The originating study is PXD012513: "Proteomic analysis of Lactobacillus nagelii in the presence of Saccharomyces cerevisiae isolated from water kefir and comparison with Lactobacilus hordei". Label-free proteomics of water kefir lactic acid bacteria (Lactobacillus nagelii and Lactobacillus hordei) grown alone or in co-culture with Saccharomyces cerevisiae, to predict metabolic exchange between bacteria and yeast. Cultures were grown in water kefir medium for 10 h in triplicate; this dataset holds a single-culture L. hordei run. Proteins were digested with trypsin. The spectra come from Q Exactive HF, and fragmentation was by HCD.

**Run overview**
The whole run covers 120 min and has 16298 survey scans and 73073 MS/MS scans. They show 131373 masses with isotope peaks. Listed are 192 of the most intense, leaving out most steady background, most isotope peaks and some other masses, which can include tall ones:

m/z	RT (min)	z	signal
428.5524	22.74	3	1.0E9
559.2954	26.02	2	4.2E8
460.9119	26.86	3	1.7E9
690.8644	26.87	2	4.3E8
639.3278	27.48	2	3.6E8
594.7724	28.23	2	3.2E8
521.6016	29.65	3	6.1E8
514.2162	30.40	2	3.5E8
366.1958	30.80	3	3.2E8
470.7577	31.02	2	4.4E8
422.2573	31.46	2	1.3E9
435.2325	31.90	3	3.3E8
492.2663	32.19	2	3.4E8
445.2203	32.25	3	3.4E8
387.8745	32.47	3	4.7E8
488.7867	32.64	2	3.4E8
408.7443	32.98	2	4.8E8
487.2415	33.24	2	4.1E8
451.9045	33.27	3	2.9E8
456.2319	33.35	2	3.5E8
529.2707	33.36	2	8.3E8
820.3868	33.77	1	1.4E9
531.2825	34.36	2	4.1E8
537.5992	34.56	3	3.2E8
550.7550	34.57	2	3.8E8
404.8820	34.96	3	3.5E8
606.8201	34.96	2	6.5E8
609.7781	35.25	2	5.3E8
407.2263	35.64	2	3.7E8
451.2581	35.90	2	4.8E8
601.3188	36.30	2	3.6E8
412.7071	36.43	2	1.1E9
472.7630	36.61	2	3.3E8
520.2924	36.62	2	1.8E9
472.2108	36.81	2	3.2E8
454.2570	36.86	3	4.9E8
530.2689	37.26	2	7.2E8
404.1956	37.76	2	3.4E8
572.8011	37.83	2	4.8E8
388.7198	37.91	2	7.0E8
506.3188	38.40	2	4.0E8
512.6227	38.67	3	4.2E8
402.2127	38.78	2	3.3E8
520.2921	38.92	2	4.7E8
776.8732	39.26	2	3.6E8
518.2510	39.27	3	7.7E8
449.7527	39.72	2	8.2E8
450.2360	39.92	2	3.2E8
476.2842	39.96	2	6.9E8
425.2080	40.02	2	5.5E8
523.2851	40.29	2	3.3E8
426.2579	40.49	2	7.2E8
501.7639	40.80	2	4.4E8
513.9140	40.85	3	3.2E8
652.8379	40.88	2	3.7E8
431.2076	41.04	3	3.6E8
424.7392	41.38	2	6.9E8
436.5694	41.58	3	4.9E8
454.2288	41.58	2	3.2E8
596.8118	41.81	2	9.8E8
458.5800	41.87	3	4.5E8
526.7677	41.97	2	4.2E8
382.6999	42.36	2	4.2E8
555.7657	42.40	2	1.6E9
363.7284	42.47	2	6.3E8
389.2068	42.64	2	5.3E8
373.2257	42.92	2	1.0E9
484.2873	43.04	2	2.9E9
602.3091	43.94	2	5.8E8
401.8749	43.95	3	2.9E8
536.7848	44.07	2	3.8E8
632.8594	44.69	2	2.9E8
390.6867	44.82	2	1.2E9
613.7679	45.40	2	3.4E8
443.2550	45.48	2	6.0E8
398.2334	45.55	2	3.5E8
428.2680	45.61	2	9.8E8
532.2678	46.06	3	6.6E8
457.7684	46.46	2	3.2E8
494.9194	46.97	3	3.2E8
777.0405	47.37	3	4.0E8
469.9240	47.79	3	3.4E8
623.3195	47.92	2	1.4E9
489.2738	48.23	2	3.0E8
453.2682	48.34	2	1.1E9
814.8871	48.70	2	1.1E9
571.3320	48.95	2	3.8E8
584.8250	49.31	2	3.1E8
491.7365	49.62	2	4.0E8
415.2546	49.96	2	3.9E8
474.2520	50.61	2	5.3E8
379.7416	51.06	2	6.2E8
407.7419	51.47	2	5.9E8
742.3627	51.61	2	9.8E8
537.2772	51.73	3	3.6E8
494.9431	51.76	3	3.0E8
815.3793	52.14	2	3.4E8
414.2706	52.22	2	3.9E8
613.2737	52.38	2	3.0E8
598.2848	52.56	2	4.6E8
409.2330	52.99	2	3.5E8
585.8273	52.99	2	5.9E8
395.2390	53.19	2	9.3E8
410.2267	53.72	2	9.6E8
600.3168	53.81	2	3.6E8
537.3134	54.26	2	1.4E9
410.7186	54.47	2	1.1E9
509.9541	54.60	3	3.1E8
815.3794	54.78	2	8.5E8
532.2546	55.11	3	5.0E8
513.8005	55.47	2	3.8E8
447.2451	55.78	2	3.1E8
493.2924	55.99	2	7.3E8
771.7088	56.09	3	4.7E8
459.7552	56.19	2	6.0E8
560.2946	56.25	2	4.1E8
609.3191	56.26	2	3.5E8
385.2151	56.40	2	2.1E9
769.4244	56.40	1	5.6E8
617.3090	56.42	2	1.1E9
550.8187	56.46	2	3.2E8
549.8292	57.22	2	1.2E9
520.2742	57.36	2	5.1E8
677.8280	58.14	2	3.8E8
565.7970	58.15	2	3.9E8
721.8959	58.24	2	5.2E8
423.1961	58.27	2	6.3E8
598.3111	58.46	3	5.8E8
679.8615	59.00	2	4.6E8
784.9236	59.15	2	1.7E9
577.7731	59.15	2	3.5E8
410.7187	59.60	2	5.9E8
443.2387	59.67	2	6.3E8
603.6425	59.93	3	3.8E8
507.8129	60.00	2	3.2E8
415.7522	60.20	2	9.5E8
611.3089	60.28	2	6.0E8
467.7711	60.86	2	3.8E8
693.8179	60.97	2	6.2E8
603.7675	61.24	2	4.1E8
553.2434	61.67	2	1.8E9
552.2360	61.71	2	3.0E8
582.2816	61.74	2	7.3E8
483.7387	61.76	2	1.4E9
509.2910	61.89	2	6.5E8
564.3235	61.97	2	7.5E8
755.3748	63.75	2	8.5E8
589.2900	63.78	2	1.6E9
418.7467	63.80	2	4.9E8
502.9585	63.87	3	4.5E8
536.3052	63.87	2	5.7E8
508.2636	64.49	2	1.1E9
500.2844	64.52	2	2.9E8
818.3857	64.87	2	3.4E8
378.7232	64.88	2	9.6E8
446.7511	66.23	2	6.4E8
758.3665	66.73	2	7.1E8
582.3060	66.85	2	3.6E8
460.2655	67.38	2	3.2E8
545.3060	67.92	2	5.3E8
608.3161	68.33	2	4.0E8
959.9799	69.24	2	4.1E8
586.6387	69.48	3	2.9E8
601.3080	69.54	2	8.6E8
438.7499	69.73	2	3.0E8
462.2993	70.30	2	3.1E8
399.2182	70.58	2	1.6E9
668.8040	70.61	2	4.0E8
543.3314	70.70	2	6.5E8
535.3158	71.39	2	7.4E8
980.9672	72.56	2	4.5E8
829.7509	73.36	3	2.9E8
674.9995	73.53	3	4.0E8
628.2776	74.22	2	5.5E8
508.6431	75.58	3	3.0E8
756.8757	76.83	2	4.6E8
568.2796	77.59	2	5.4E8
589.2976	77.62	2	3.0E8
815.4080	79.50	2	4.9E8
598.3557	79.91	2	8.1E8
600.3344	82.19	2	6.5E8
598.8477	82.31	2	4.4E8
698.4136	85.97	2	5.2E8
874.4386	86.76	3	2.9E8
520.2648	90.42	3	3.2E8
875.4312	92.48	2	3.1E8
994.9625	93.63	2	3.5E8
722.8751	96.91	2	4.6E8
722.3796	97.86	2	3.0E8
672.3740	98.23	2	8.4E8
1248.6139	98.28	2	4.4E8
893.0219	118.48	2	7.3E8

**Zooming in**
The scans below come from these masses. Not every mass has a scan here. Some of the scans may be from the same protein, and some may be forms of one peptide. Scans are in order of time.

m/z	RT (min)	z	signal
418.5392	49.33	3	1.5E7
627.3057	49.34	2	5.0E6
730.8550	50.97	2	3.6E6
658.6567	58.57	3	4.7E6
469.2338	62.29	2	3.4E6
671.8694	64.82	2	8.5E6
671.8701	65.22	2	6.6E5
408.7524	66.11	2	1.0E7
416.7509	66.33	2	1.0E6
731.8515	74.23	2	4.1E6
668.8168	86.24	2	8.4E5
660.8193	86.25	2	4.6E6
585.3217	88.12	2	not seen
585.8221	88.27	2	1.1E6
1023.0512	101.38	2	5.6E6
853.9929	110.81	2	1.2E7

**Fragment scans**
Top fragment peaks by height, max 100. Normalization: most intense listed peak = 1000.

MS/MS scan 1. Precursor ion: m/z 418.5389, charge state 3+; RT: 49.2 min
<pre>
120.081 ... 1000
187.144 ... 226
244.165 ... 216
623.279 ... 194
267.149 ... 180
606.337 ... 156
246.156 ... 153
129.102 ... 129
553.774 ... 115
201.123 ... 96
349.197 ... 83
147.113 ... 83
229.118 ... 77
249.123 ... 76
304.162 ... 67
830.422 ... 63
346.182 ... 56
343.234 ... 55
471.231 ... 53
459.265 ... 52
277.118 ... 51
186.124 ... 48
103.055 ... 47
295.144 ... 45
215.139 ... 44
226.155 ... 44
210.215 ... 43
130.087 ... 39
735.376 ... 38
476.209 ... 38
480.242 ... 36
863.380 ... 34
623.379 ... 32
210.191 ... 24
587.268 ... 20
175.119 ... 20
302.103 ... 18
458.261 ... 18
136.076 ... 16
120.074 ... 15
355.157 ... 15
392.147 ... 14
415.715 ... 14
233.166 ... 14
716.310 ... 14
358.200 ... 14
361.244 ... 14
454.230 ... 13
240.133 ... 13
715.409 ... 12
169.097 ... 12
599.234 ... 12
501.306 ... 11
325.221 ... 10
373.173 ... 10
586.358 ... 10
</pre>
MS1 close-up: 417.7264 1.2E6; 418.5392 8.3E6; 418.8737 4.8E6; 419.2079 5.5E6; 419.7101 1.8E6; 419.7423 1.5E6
Interpretation: FFEDEKDVPK
Est. probability: 99%
Lower-ranked matches: none close
Explained peaks: immonium F = 120.081 | y2 = 244.165 | a2 = 267.149 | y1-H2O = 129.102 | y9^2 = 553.774 | y6-H2O^2 = 349.197 | y1 = 147.113 | int FE-CO = 249.123 | y7 = 830.422 | y3 = 343.234 | y8-H2O^2 = 471.231 | int FE = 277.118 | b2 = 295.144 | y2-H2O = 226.155 | y1-NH3 = 130.087 | y8^2 = 480.242 | y4 = 458.261 | int FED = 392.147 | y7^2 = 415.715 | y6^2 = 358.200 | y6 = 715.409 | y3-H2O = 325.221 | int DEK = 373.173 | y5 = 586.358

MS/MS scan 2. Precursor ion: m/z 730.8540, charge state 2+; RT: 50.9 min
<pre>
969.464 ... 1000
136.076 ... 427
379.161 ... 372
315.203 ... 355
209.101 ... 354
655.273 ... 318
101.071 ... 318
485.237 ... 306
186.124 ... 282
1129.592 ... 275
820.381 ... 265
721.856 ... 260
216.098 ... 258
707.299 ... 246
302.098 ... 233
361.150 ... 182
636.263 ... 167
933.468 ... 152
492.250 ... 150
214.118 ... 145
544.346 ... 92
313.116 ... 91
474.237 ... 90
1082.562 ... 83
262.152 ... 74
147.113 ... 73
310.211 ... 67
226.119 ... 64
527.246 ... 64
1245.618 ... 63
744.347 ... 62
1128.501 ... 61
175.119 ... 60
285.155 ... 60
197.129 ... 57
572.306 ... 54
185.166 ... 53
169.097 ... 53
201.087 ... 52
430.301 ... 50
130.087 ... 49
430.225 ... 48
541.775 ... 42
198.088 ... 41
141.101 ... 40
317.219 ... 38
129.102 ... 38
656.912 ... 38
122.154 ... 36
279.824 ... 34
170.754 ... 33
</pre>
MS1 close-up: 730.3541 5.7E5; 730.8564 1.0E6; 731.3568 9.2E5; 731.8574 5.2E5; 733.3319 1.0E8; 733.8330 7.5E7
Interpretation: QSYLPQGDAADPAK
Est. probability: 99%
Lower-ranked matches: none close
Explained peaks: y10 = 969.464 | immonium Y = 136.076 | b3 = 379.161 | y3 = 315.203 | a1 = 101.071 | y10^2 = 485.237 | p-H2O^2 = 721.856 | b2 = 216.098 | b3-H2O = 361.150 | b4 = 492.250 | b4-H2O = 474.237 | y11 = 1082.562 | y1 = 147.113 | int PQ = 226.119 | y12 = 1245.618 | y8 = 744.347 | b11-H2O = 1128.501 | y6 = 572.306 | int PA = 169.097 | y1-NH3 = 130.087 | y4 = 430.225 | y11^2 = 541.775 | b2-H2O = 198.088 | int PA-CO = 141.101 | y1-H2O = 129.102

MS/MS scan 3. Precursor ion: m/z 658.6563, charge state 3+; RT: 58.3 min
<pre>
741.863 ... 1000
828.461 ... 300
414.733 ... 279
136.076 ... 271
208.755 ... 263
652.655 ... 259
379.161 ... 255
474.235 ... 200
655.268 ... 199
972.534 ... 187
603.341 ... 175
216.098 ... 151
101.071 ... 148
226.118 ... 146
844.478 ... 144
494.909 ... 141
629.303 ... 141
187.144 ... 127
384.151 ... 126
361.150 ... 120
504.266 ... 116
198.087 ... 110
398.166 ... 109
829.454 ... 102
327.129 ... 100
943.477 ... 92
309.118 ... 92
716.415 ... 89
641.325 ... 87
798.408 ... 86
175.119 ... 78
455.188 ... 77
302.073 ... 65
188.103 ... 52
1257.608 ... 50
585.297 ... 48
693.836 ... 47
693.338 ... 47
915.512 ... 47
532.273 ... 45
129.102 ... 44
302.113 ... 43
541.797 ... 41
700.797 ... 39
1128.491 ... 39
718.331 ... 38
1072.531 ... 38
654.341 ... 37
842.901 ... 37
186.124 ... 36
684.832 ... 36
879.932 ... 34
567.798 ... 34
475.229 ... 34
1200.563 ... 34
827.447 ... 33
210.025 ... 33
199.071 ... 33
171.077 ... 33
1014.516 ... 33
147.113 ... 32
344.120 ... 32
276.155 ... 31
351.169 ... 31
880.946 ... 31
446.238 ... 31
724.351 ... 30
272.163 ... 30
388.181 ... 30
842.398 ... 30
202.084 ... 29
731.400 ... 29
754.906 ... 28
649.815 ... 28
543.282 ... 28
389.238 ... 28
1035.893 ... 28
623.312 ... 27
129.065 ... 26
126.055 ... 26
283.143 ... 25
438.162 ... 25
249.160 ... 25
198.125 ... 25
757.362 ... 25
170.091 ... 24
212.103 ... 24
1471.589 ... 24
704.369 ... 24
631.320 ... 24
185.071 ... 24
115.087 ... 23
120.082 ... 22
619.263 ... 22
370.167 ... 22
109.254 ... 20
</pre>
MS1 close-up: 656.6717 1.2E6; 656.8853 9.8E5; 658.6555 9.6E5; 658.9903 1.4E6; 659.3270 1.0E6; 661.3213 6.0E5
Compared with scan 2, this peptide measures about 513.25 Da heavier. Recurring here: scan 2's b2 and b3. Shifted by that mass, divided by the ion's charge: scan 2's y3 to 828.461 (y7 here), y4 to 943.477 (y8 here), y8 to 1257.608 (y12 here), y10^2 to 741.863 (y14^2 here), y11^2 to 798.408 (y15^2 here).
Interpretation: QSYLPQGDAADPAKEVER
Est. probability: 99%
Lower-ranked matches: none close
Explained peaks: y14^2 = 741.863 | y7 = 828.461 | y7^2 = 414.733 | immonium Y = 136.076 | p-H2O^3 = 652.655 | b3 = 379.161 | b4-H2O = 474.235 | b2 = 216.098 | a1 = 101.071 | int PQ = 226.118 | y12^2 = 629.303 | b3-H2O = 361.150 | b2-H2O = 198.087 | int PQGD = 398.166 | y8 = 943.477 | y15^2 = 798.408 | y1 = 175.119 | a2 = 188.103 | y12 = 1257.608 | y13^2 iso1 = 693.836 | y13^2 = 693.338 | y4 = 532.273 | b11-H2O = 1128.491 | int PAKEVE = 654.341 | y13-NH3^2 = 684.832 | y16^2 = 879.932 | b2-NH3 = 199.071 | y9 = 1014.516 | a3 = 351.169 | y6 = 731.400 | y10^2 = 543.282 | int PQ-CO = 198.125 | b7-NH3 = 757.362
Probably co-isolated: ESQGAQIVDLEK (2+, m/z 658.84): y1 = 147.113 | y2 = 276.155 | y3 = 389.238 | y4 = 504.266 | y6 = 716.415 | y7 = 844.478 | y8 = 915.512 | y9 = 972.534

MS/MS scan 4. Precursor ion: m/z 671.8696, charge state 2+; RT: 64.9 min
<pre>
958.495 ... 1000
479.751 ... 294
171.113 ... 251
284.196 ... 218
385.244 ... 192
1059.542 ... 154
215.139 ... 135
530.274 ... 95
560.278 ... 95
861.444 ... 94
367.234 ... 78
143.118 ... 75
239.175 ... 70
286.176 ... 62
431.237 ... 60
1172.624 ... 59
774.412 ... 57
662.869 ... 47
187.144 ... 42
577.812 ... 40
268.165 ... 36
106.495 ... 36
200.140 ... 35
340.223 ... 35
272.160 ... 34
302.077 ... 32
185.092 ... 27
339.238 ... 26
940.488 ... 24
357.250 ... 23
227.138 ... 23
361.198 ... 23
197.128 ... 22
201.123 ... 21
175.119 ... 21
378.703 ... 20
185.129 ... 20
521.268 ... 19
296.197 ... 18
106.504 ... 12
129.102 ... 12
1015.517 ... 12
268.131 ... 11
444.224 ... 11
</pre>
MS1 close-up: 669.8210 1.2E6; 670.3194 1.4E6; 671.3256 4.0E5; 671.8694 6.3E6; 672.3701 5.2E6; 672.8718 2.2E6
Interpretation: VALTPSTIEANAR
Est. probability: 99%
Lower-ranked matches: none close
Explained peaks: y9 = 958.495 | y9^2 = 479.751 | b2 = 171.113 | b3 = 284.196 | b4 = 385.244 | y10 = 1059.542 | int LT = 215.139 | y10^2 = 530.274 | y5 = 560.278 | y8 = 861.444 | b4-H2O = 367.234 | a2 = 143.118 | int ALT = 286.176 | y4 = 431.237 | y11 = 1172.624 | y7 = 774.412 | p-H2O^2 = 662.869 | int LT-CO = 187.144 | y11-H2O^2 = 577.812 | int ALT-H2O = 268.165 | int PS = 185.092 | y9-H2O = 940.488 | a4 = 357.250 | int LT-H2O = 197.128 | y1 = 175.119 | y7-H2O^2 = 378.703 | int AL = 185.129 | y10-H2O^2 = 521.268

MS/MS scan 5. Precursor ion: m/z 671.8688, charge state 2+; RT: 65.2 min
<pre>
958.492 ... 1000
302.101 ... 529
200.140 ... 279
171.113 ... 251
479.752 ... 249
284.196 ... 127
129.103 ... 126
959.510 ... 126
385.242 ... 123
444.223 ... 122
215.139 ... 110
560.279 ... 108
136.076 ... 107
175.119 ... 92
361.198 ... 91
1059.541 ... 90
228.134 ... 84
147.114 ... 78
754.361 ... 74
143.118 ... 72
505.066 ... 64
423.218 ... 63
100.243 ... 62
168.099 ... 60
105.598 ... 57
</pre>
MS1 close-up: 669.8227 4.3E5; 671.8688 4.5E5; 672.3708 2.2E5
Same precursor as scan 4 and at about the same time. Recurring here: that scan's b2, b3, b4, y1, y5, y9, y9^2 and y10.
Interpretation: VALTPSTIEANAR
Est. probability: 90%
Lower-ranked matches: none close
Explained peaks: y9 = 958.492 | b2 = 171.113 | y9^2 = 479.752 | b3 = 284.196 | b4 = 385.242 | int LT = 215.139 | y5 = 560.279 | y1 = 175.119 | y10 = 1059.541 | a2 = 143.118

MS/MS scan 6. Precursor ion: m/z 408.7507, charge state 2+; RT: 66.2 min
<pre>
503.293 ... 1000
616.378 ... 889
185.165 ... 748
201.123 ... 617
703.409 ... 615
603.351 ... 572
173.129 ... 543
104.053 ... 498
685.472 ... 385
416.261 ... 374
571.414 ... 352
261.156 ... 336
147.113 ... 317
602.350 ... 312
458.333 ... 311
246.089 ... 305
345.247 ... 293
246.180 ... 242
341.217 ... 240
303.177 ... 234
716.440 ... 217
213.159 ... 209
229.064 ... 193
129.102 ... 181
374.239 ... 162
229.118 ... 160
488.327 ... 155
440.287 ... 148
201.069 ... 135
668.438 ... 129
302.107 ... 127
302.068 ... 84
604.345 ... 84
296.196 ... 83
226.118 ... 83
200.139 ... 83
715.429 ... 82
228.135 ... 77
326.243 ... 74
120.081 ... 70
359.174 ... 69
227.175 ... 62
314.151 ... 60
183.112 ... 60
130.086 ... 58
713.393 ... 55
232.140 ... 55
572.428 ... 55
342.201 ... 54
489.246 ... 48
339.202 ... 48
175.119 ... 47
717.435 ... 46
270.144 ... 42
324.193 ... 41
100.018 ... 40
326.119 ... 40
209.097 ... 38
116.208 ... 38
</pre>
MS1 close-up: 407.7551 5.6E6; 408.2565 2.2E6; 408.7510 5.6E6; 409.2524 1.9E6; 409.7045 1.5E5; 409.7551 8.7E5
Interpretation: MNIIVVK
Est. probability: 90%
Lower-ranked matches: none close
Explained peaks: immonium M = 104.053 | y6 = 685.472 | y5 = 571.414 | y1 = 147.113 | y4 = 458.333 | b2 = 246.089 | y3 = 345.247 | y2 = 246.180 | int NII = 341.217 | b2-NH3 = 229.064 | y1-H2O = 129.102 | int NIIV = 440.287 | y6-NH3 = 668.438 | int IIV = 326.243 | b3 = 359.174 | y1-NH3 = 130.086

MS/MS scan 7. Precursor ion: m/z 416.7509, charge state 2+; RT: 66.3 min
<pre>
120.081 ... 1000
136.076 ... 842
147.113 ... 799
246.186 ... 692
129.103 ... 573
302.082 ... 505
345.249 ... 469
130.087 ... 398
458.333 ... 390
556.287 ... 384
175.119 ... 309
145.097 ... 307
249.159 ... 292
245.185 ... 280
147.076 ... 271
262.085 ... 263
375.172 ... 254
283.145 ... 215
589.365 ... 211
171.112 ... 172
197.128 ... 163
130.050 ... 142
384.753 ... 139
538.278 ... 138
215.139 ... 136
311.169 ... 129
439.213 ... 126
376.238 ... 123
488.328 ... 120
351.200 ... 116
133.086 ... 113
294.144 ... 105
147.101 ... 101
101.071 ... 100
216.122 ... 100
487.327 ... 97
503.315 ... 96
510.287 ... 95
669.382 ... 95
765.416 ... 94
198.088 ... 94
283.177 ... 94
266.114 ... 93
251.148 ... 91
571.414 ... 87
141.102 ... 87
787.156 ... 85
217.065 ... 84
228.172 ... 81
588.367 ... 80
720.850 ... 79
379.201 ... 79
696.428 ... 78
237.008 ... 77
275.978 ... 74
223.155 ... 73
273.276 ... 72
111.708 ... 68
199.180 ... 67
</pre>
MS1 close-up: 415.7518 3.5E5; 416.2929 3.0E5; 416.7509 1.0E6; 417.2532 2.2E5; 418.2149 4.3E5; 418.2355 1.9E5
Against scan 6, this peptide measures about 16.00 Da heavier. The peaks in common include scan 6's y1, y3, y4 and y5. Moved by the same mass: that scan's b2 to 262.085, b3 to 375.172.
Interpretation: M[Oxidation]NIIVVK
Est. probability: 98%
Lower-ranked matches: none close
Explained peaks: y1 = 147.113 | y1-H2O = 129.103 | y3 = 345.249 | y1-NH3 = 130.087 | y4 = 458.333 | b2 = 262.085 | b3 = 375.172 | p-CH4SO^2 = 384.753 | b3-CH4SO = 311.169 | b2-CH4SO = 198.088 | y5 = 571.414 | y2-H2O = 228.172

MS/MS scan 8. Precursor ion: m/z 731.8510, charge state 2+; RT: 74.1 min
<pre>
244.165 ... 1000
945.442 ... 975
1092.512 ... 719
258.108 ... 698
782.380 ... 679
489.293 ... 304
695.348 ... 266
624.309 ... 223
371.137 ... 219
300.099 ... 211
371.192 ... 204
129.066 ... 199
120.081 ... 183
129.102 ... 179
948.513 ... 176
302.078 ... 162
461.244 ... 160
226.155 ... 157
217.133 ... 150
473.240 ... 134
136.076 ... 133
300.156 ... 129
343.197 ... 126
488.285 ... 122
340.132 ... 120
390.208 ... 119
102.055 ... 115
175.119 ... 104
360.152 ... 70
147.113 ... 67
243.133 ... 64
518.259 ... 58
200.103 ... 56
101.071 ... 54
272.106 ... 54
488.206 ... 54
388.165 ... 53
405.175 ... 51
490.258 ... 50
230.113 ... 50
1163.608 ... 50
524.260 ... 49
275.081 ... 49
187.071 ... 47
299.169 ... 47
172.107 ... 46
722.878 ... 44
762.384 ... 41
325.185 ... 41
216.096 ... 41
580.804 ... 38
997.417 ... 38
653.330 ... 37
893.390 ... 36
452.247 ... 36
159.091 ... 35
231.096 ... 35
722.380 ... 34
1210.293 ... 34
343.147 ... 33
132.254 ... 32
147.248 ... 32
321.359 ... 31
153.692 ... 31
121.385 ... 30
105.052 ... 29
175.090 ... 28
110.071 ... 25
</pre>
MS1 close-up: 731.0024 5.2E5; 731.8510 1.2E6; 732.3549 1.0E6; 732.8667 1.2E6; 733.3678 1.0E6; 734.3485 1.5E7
Interpretation: AGELFYSAYASGAR
Est. probability: 99%
Lower-ranked matches: none close
Explained peaks: y9 = 945.442 | y10 = 1092.512 | b3 = 258.108 | y8 = 782.380 | y7 = 695.348 | y6 = 624.309 | b4 = 371.192 | b2 = 129.066 | immonium F = 120.081 | y5 = 461.244 | immonium Y = 136.076 | int GEL = 300.156 | a4 = 343.197 | y4 = 390.208 | immonium E = 102.055 | y1 = 175.119 | int EL = 243.133 | b5 = 518.259 | a2 = 101.071 | a3 = 230.113 | int GE = 187.071 | int ASG = 216.096

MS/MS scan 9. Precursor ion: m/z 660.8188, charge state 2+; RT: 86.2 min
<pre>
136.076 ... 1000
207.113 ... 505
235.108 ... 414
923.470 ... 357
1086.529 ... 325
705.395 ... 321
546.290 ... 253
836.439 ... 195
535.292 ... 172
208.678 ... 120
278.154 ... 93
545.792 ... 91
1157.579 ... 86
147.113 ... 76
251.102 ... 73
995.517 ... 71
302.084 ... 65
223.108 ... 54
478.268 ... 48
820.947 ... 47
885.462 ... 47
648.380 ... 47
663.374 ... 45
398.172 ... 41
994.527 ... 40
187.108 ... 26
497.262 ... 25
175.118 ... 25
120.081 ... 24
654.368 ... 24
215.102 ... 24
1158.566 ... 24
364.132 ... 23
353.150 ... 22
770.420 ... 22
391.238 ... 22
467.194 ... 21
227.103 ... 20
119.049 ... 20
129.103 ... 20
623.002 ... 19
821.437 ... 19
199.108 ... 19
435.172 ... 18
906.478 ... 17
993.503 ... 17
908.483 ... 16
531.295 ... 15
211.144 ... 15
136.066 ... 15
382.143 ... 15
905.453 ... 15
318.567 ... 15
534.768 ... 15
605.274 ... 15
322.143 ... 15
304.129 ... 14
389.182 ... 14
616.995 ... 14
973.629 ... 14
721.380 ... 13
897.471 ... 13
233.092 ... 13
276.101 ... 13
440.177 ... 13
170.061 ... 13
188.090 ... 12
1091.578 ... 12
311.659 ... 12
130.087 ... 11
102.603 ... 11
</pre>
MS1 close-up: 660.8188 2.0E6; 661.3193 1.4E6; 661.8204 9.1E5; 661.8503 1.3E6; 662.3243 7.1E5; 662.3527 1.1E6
Interpretation: YAYSMGIGSIMK
Est. probability: 99%
Lower-ranked matches: none close
Explained peaks: immonium Y = 136.076 | a2 = 207.113 | b2 = 235.108 | y9 = 923.470 | y10 = 1086.529 | y7 = 705.395 | y8 = 836.439 | y5 = 535.292 | y2 = 278.154 | y11 = 1157.579 | y1 = 147.113 | int YS = 251.102 | int YS-CO = 223.108 | y4 = 478.268 | y6 = 648.380 | b3 = 398.172 | int YSM-H2O = 364.132 | y3 = 391.238 | b4-H2O = 467.194 | y1-H2O = 129.103 | int YSM = 382.143 | y9-H2O = 905.453 | y10-H2O^2 = 534.768 | int AYS = 322.143 | int AYS-H2O = 304.129 | int YS-H2O = 233.092 | int SMG = 276.101 | y1-NH3 = 130.087

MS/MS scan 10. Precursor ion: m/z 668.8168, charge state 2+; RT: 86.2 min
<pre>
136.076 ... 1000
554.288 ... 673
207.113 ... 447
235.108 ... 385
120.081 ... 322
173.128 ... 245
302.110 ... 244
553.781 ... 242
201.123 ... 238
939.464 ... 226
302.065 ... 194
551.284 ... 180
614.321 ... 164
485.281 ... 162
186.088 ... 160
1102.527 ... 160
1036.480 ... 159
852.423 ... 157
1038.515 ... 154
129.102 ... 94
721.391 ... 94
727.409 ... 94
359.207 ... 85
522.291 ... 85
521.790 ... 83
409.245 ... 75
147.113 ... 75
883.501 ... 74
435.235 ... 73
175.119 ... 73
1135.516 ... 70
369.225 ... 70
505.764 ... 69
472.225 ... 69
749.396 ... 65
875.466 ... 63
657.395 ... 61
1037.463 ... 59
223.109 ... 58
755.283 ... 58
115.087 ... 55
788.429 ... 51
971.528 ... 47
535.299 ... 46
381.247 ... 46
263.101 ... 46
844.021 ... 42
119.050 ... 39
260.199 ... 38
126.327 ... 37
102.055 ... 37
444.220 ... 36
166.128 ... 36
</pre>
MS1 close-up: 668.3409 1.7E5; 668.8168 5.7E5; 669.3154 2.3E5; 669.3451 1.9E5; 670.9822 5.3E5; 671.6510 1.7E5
Against scan 9, the neutral mass is about 16.00 Da heavier. Shared peaks include scan 9's b2 and y1. Shifted by that mass: scan 9's y5 to 551.284, y7 to 721.391, y9 to 939.464, y10 to 1102.527.
Interpretation: YAYSMGIGSIM[Oxidation]K
Est. probability: 99%
Lower-ranked matches: none close
Explained peaks: immonium Y = 136.076 | a2 = 207.113 | b2 = 235.108 | y9 = 939.464 | y5 = 551.284 | y10 = 1102.527 | y1-H2O = 129.102 | y7 = 721.391 | y1 = 147.113 | y9-CH4SO = 875.466 | y7-CH4SO = 657.395 | y8-CH4SO = 788.429

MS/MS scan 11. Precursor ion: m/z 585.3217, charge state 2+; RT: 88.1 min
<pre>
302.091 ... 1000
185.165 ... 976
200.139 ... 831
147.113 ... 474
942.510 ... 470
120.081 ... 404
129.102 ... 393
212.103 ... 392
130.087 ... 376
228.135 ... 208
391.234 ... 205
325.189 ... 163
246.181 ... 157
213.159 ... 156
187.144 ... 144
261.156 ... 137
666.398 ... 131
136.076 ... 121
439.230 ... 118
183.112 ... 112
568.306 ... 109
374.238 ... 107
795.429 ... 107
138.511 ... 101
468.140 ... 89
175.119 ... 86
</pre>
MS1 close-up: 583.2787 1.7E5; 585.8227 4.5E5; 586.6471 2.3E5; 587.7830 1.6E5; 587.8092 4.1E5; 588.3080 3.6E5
Interpretation: NLFEFKPFK
Est. probability: 95%
Lower-ranked matches: none close
Explained peaks: a2 = 200.139 | y1 = 147.113 | y7 = 942.510 | immonium F = 120.081 | y1-H2O = 129.102 | y1-NH3 = 130.087 | b2 = 228.135 | y3 = 391.234 | y5-NH3^2 = 325.189 | y5 = 666.398

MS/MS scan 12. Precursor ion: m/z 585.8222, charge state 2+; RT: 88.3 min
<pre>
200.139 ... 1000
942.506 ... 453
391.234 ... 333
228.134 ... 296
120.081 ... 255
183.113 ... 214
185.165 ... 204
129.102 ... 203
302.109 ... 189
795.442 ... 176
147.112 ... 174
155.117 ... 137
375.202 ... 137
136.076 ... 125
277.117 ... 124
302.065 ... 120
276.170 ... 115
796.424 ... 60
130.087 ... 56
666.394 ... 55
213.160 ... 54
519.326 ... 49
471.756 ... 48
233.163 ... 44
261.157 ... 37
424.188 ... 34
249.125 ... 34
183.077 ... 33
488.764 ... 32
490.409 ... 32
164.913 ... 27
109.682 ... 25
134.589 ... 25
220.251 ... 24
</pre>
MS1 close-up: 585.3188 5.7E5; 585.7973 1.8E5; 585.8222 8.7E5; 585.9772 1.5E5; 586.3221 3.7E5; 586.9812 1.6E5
Interpretation: NLFEFKPFK via the M+1 peak
Est. probability: 99%
Lower-ranked matches: none close
Explained peaks: a2 = 200.139 | y7 = 942.506 | y3 = 391.234 | b2 = 228.134 | immonium F = 120.081 | y1-H2O = 129.102 | y6 = 795.442 | y1 = 147.112 | b3 = 375.202 | int FE = 277.117 | y2-H2O = 276.170 | y1-NH3 = 130.087 | y5 = 666.394 | y4 = 519.326 | y7^2 = 471.756 | int LF-CO = 233.163 | int LF = 261.157 | int FEF = 424.188 | int FE-CO = 249.125

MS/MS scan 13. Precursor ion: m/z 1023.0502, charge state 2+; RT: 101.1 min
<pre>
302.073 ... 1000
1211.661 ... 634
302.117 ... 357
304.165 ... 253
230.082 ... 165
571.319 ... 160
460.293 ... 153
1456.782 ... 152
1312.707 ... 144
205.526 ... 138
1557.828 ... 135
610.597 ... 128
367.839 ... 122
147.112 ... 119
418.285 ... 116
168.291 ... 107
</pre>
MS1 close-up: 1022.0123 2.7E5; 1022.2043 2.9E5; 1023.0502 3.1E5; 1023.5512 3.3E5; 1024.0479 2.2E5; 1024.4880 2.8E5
Interpretation: VFGLATGSTPVTTYQYLVK
Est. probability: 90%
Lower-ranked matches: none close
Explained peaks: y10 = 1211.661 | b3 = 304.165 | b6-H2O = 571.319 | y13 = 1456.782 | y11 = 1312.707 | y14 = 1557.828 | y1 = 147.112

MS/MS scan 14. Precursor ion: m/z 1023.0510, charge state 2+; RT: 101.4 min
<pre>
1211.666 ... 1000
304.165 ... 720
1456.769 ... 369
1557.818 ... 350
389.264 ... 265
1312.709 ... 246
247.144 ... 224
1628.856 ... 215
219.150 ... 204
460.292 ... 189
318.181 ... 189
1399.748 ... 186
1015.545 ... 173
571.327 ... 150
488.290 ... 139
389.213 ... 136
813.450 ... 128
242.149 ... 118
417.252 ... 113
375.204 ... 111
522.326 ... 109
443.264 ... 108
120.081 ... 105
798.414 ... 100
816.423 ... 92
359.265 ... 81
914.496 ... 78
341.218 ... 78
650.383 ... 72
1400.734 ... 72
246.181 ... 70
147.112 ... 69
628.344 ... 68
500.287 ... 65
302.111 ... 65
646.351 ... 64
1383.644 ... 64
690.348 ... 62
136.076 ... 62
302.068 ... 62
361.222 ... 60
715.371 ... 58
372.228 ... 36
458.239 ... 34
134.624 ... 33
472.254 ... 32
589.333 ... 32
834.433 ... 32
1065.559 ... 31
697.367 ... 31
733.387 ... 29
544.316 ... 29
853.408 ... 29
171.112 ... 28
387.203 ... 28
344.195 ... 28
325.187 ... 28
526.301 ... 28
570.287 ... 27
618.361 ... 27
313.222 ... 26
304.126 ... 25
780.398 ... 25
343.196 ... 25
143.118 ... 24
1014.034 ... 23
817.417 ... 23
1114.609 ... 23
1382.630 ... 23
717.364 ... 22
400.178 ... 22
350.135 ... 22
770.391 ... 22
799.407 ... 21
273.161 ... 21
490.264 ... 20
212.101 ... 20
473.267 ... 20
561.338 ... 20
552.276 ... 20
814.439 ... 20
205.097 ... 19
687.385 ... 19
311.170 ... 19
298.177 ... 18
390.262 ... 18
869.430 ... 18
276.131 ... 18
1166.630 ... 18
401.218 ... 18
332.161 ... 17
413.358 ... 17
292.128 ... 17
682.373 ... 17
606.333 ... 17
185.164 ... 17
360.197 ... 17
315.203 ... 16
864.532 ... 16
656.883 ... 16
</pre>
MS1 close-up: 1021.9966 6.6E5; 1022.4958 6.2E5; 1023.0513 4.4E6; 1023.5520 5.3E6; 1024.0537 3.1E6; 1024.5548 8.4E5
The same precursor as scan 13 and at about the same time. Shared peaks include that scan's b3, y1, y10, y11, y13 and y14.
Interpretation: VFGLATGSTPVTTYQYLVK
Est. probability: 99%
Lower-ranked matches: none close
Explained peaks: y10 = 1211.666 | b3 = 304.165 | y13 = 1456.769 | y14 = 1557.818 | y11 = 1312.709 | b2 = 247.144 | y15 = 1628.856 | a2 = 219.150 | a5 = 460.292 | int FGL = 318.181 | y12 = 1399.748 | y8 = 1015.545 | b6-H2O = 571.327 | b5 = 488.290 | y6 = 813.450 | int GLA = 242.149 | b4 = 417.252 | y4 = 522.326 | immonium F = 120.081 | b9-H2O = 816.423 | y3 = 359.265 | y7 = 914.496 | y5 = 650.383 | y2 = 246.181 | y1 = 147.112 | b7-H2O = 628.344 | b7 = 646.351 | int PVTTYQ = 690.348 | immonium Y = 136.076 | b8-H2O = 715.371 | b6 = 589.333 | b9 = 834.433 | b8 = 733.387 | int GL = 171.112 | a7 = 618.361 | int GLAT = 343.196 | int GL-CO = 143.118 | p-H2O^2 = 1014.034 | y9 = 1114.609 | a6 = 561.338 | int FG = 205.097 | int TPV = 298.177 | int YQ = 292.128 | y10^2 = 606.333

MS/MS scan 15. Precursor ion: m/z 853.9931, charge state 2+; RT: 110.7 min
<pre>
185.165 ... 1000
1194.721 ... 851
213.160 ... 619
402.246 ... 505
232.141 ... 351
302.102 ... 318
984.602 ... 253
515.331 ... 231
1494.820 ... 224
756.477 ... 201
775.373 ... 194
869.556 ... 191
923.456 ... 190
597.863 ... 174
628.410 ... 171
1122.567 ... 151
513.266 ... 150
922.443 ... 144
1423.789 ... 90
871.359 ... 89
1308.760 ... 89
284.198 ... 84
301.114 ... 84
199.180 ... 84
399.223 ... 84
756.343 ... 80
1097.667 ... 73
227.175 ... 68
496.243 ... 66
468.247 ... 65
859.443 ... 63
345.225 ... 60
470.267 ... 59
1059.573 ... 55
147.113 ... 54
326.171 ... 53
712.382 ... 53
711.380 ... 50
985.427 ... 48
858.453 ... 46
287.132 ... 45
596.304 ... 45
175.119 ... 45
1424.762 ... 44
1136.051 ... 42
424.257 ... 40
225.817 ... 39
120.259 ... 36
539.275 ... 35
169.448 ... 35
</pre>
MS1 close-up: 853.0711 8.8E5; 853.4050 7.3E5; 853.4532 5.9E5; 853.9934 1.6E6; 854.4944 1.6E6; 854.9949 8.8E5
Interpretation: VIADNPIDLQLLGIGR
Est. probability: 99%
Lower-ranked matches: none close
Explained peaks: a2 = 185.165 | y11 = 1194.721 | b2 = 213.160 | y4 = 402.246 | y2 = 232.141 | y5 = 515.331 | y14 = 1494.820 | y7 = 756.477 | y8 = 869.556 | y11^2 = 597.863 | y6 = 628.410 | b5 = 513.266 | y13 = 1423.789 | y12 = 1308.760 | b3 = 284.198 | int ADN = 301.114 | int LL-CO = 199.180 | b4 = 399.223 | y10 = 1097.667 | int LL = 227.175 | b5-NH3 = 496.243 | y3 = 345.225 | int PID = 326.171 | y1 = 175.119

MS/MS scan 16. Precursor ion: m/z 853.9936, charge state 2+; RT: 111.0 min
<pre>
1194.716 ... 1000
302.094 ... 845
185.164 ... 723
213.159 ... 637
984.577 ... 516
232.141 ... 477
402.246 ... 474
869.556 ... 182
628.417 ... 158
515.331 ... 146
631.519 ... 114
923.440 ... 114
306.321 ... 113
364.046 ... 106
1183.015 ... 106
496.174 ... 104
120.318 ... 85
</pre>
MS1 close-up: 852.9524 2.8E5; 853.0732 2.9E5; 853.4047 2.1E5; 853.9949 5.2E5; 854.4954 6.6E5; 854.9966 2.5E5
The same precursor as scan 15 and at about the same time. Shared peaks include that scan's b2, y2, y4, y5, y6, y8 and y11.
Interpretation: VIADNPIDLQLLGIGR
Est. probability: 99%
Lower-ranked matches: none close
Explained peaks: y11 = 1194.716 | a2 = 185.164 | b2 = 213.159 | y9 = 984.577 | y2 = 232.141 | y4 = 402.246 | y8 = 869.556 | y6 = 628.417 | y5 = 515.331

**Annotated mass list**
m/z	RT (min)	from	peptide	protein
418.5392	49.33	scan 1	FFEDEKDVPK	nagB
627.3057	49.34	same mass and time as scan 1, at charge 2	FFEDEKDVPK	nagB
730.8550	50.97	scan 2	QSYLPQGDAADPAK	nagB
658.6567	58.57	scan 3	QSYLPQGDAADPAKEVER	nagB
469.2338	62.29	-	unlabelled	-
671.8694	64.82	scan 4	VALTPSTIEANAR	nagB
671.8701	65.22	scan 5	VALTPSTIEANAR	nagB
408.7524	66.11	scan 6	MNIIVVK	nagB
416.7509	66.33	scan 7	M[Oxidation]NIIVVK	nagB
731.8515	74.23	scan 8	AGELFYSAYASGAR	nagB
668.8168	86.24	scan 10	YAYSMGIGSIM[Oxidation]K	nagB
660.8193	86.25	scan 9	YAYSMGIGSIMK	nagB
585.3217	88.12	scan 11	NLFEFKPFK	nagB
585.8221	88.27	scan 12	NLFEFKPFK via the M+1 peak	nagB
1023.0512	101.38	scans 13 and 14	VFGLATGSTPVTTYQYLVK	nagB
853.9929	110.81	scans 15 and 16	VIADNPIDLQLLGIGR	nagB

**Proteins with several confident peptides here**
- Scans 1, 2, 3, 4, 5, 6, 7, 8, 9, 10, 11, 12, 13, 14, 15 and 16: 10 peptides of Glucosamine-6-phosphate deaminase (nagB, A0A3S6QMI4, Liquorilactobacillus hordei). These scans cover residues 1-7, 16-48, 82-108, 112-127 and 147-181 of its 235 residues.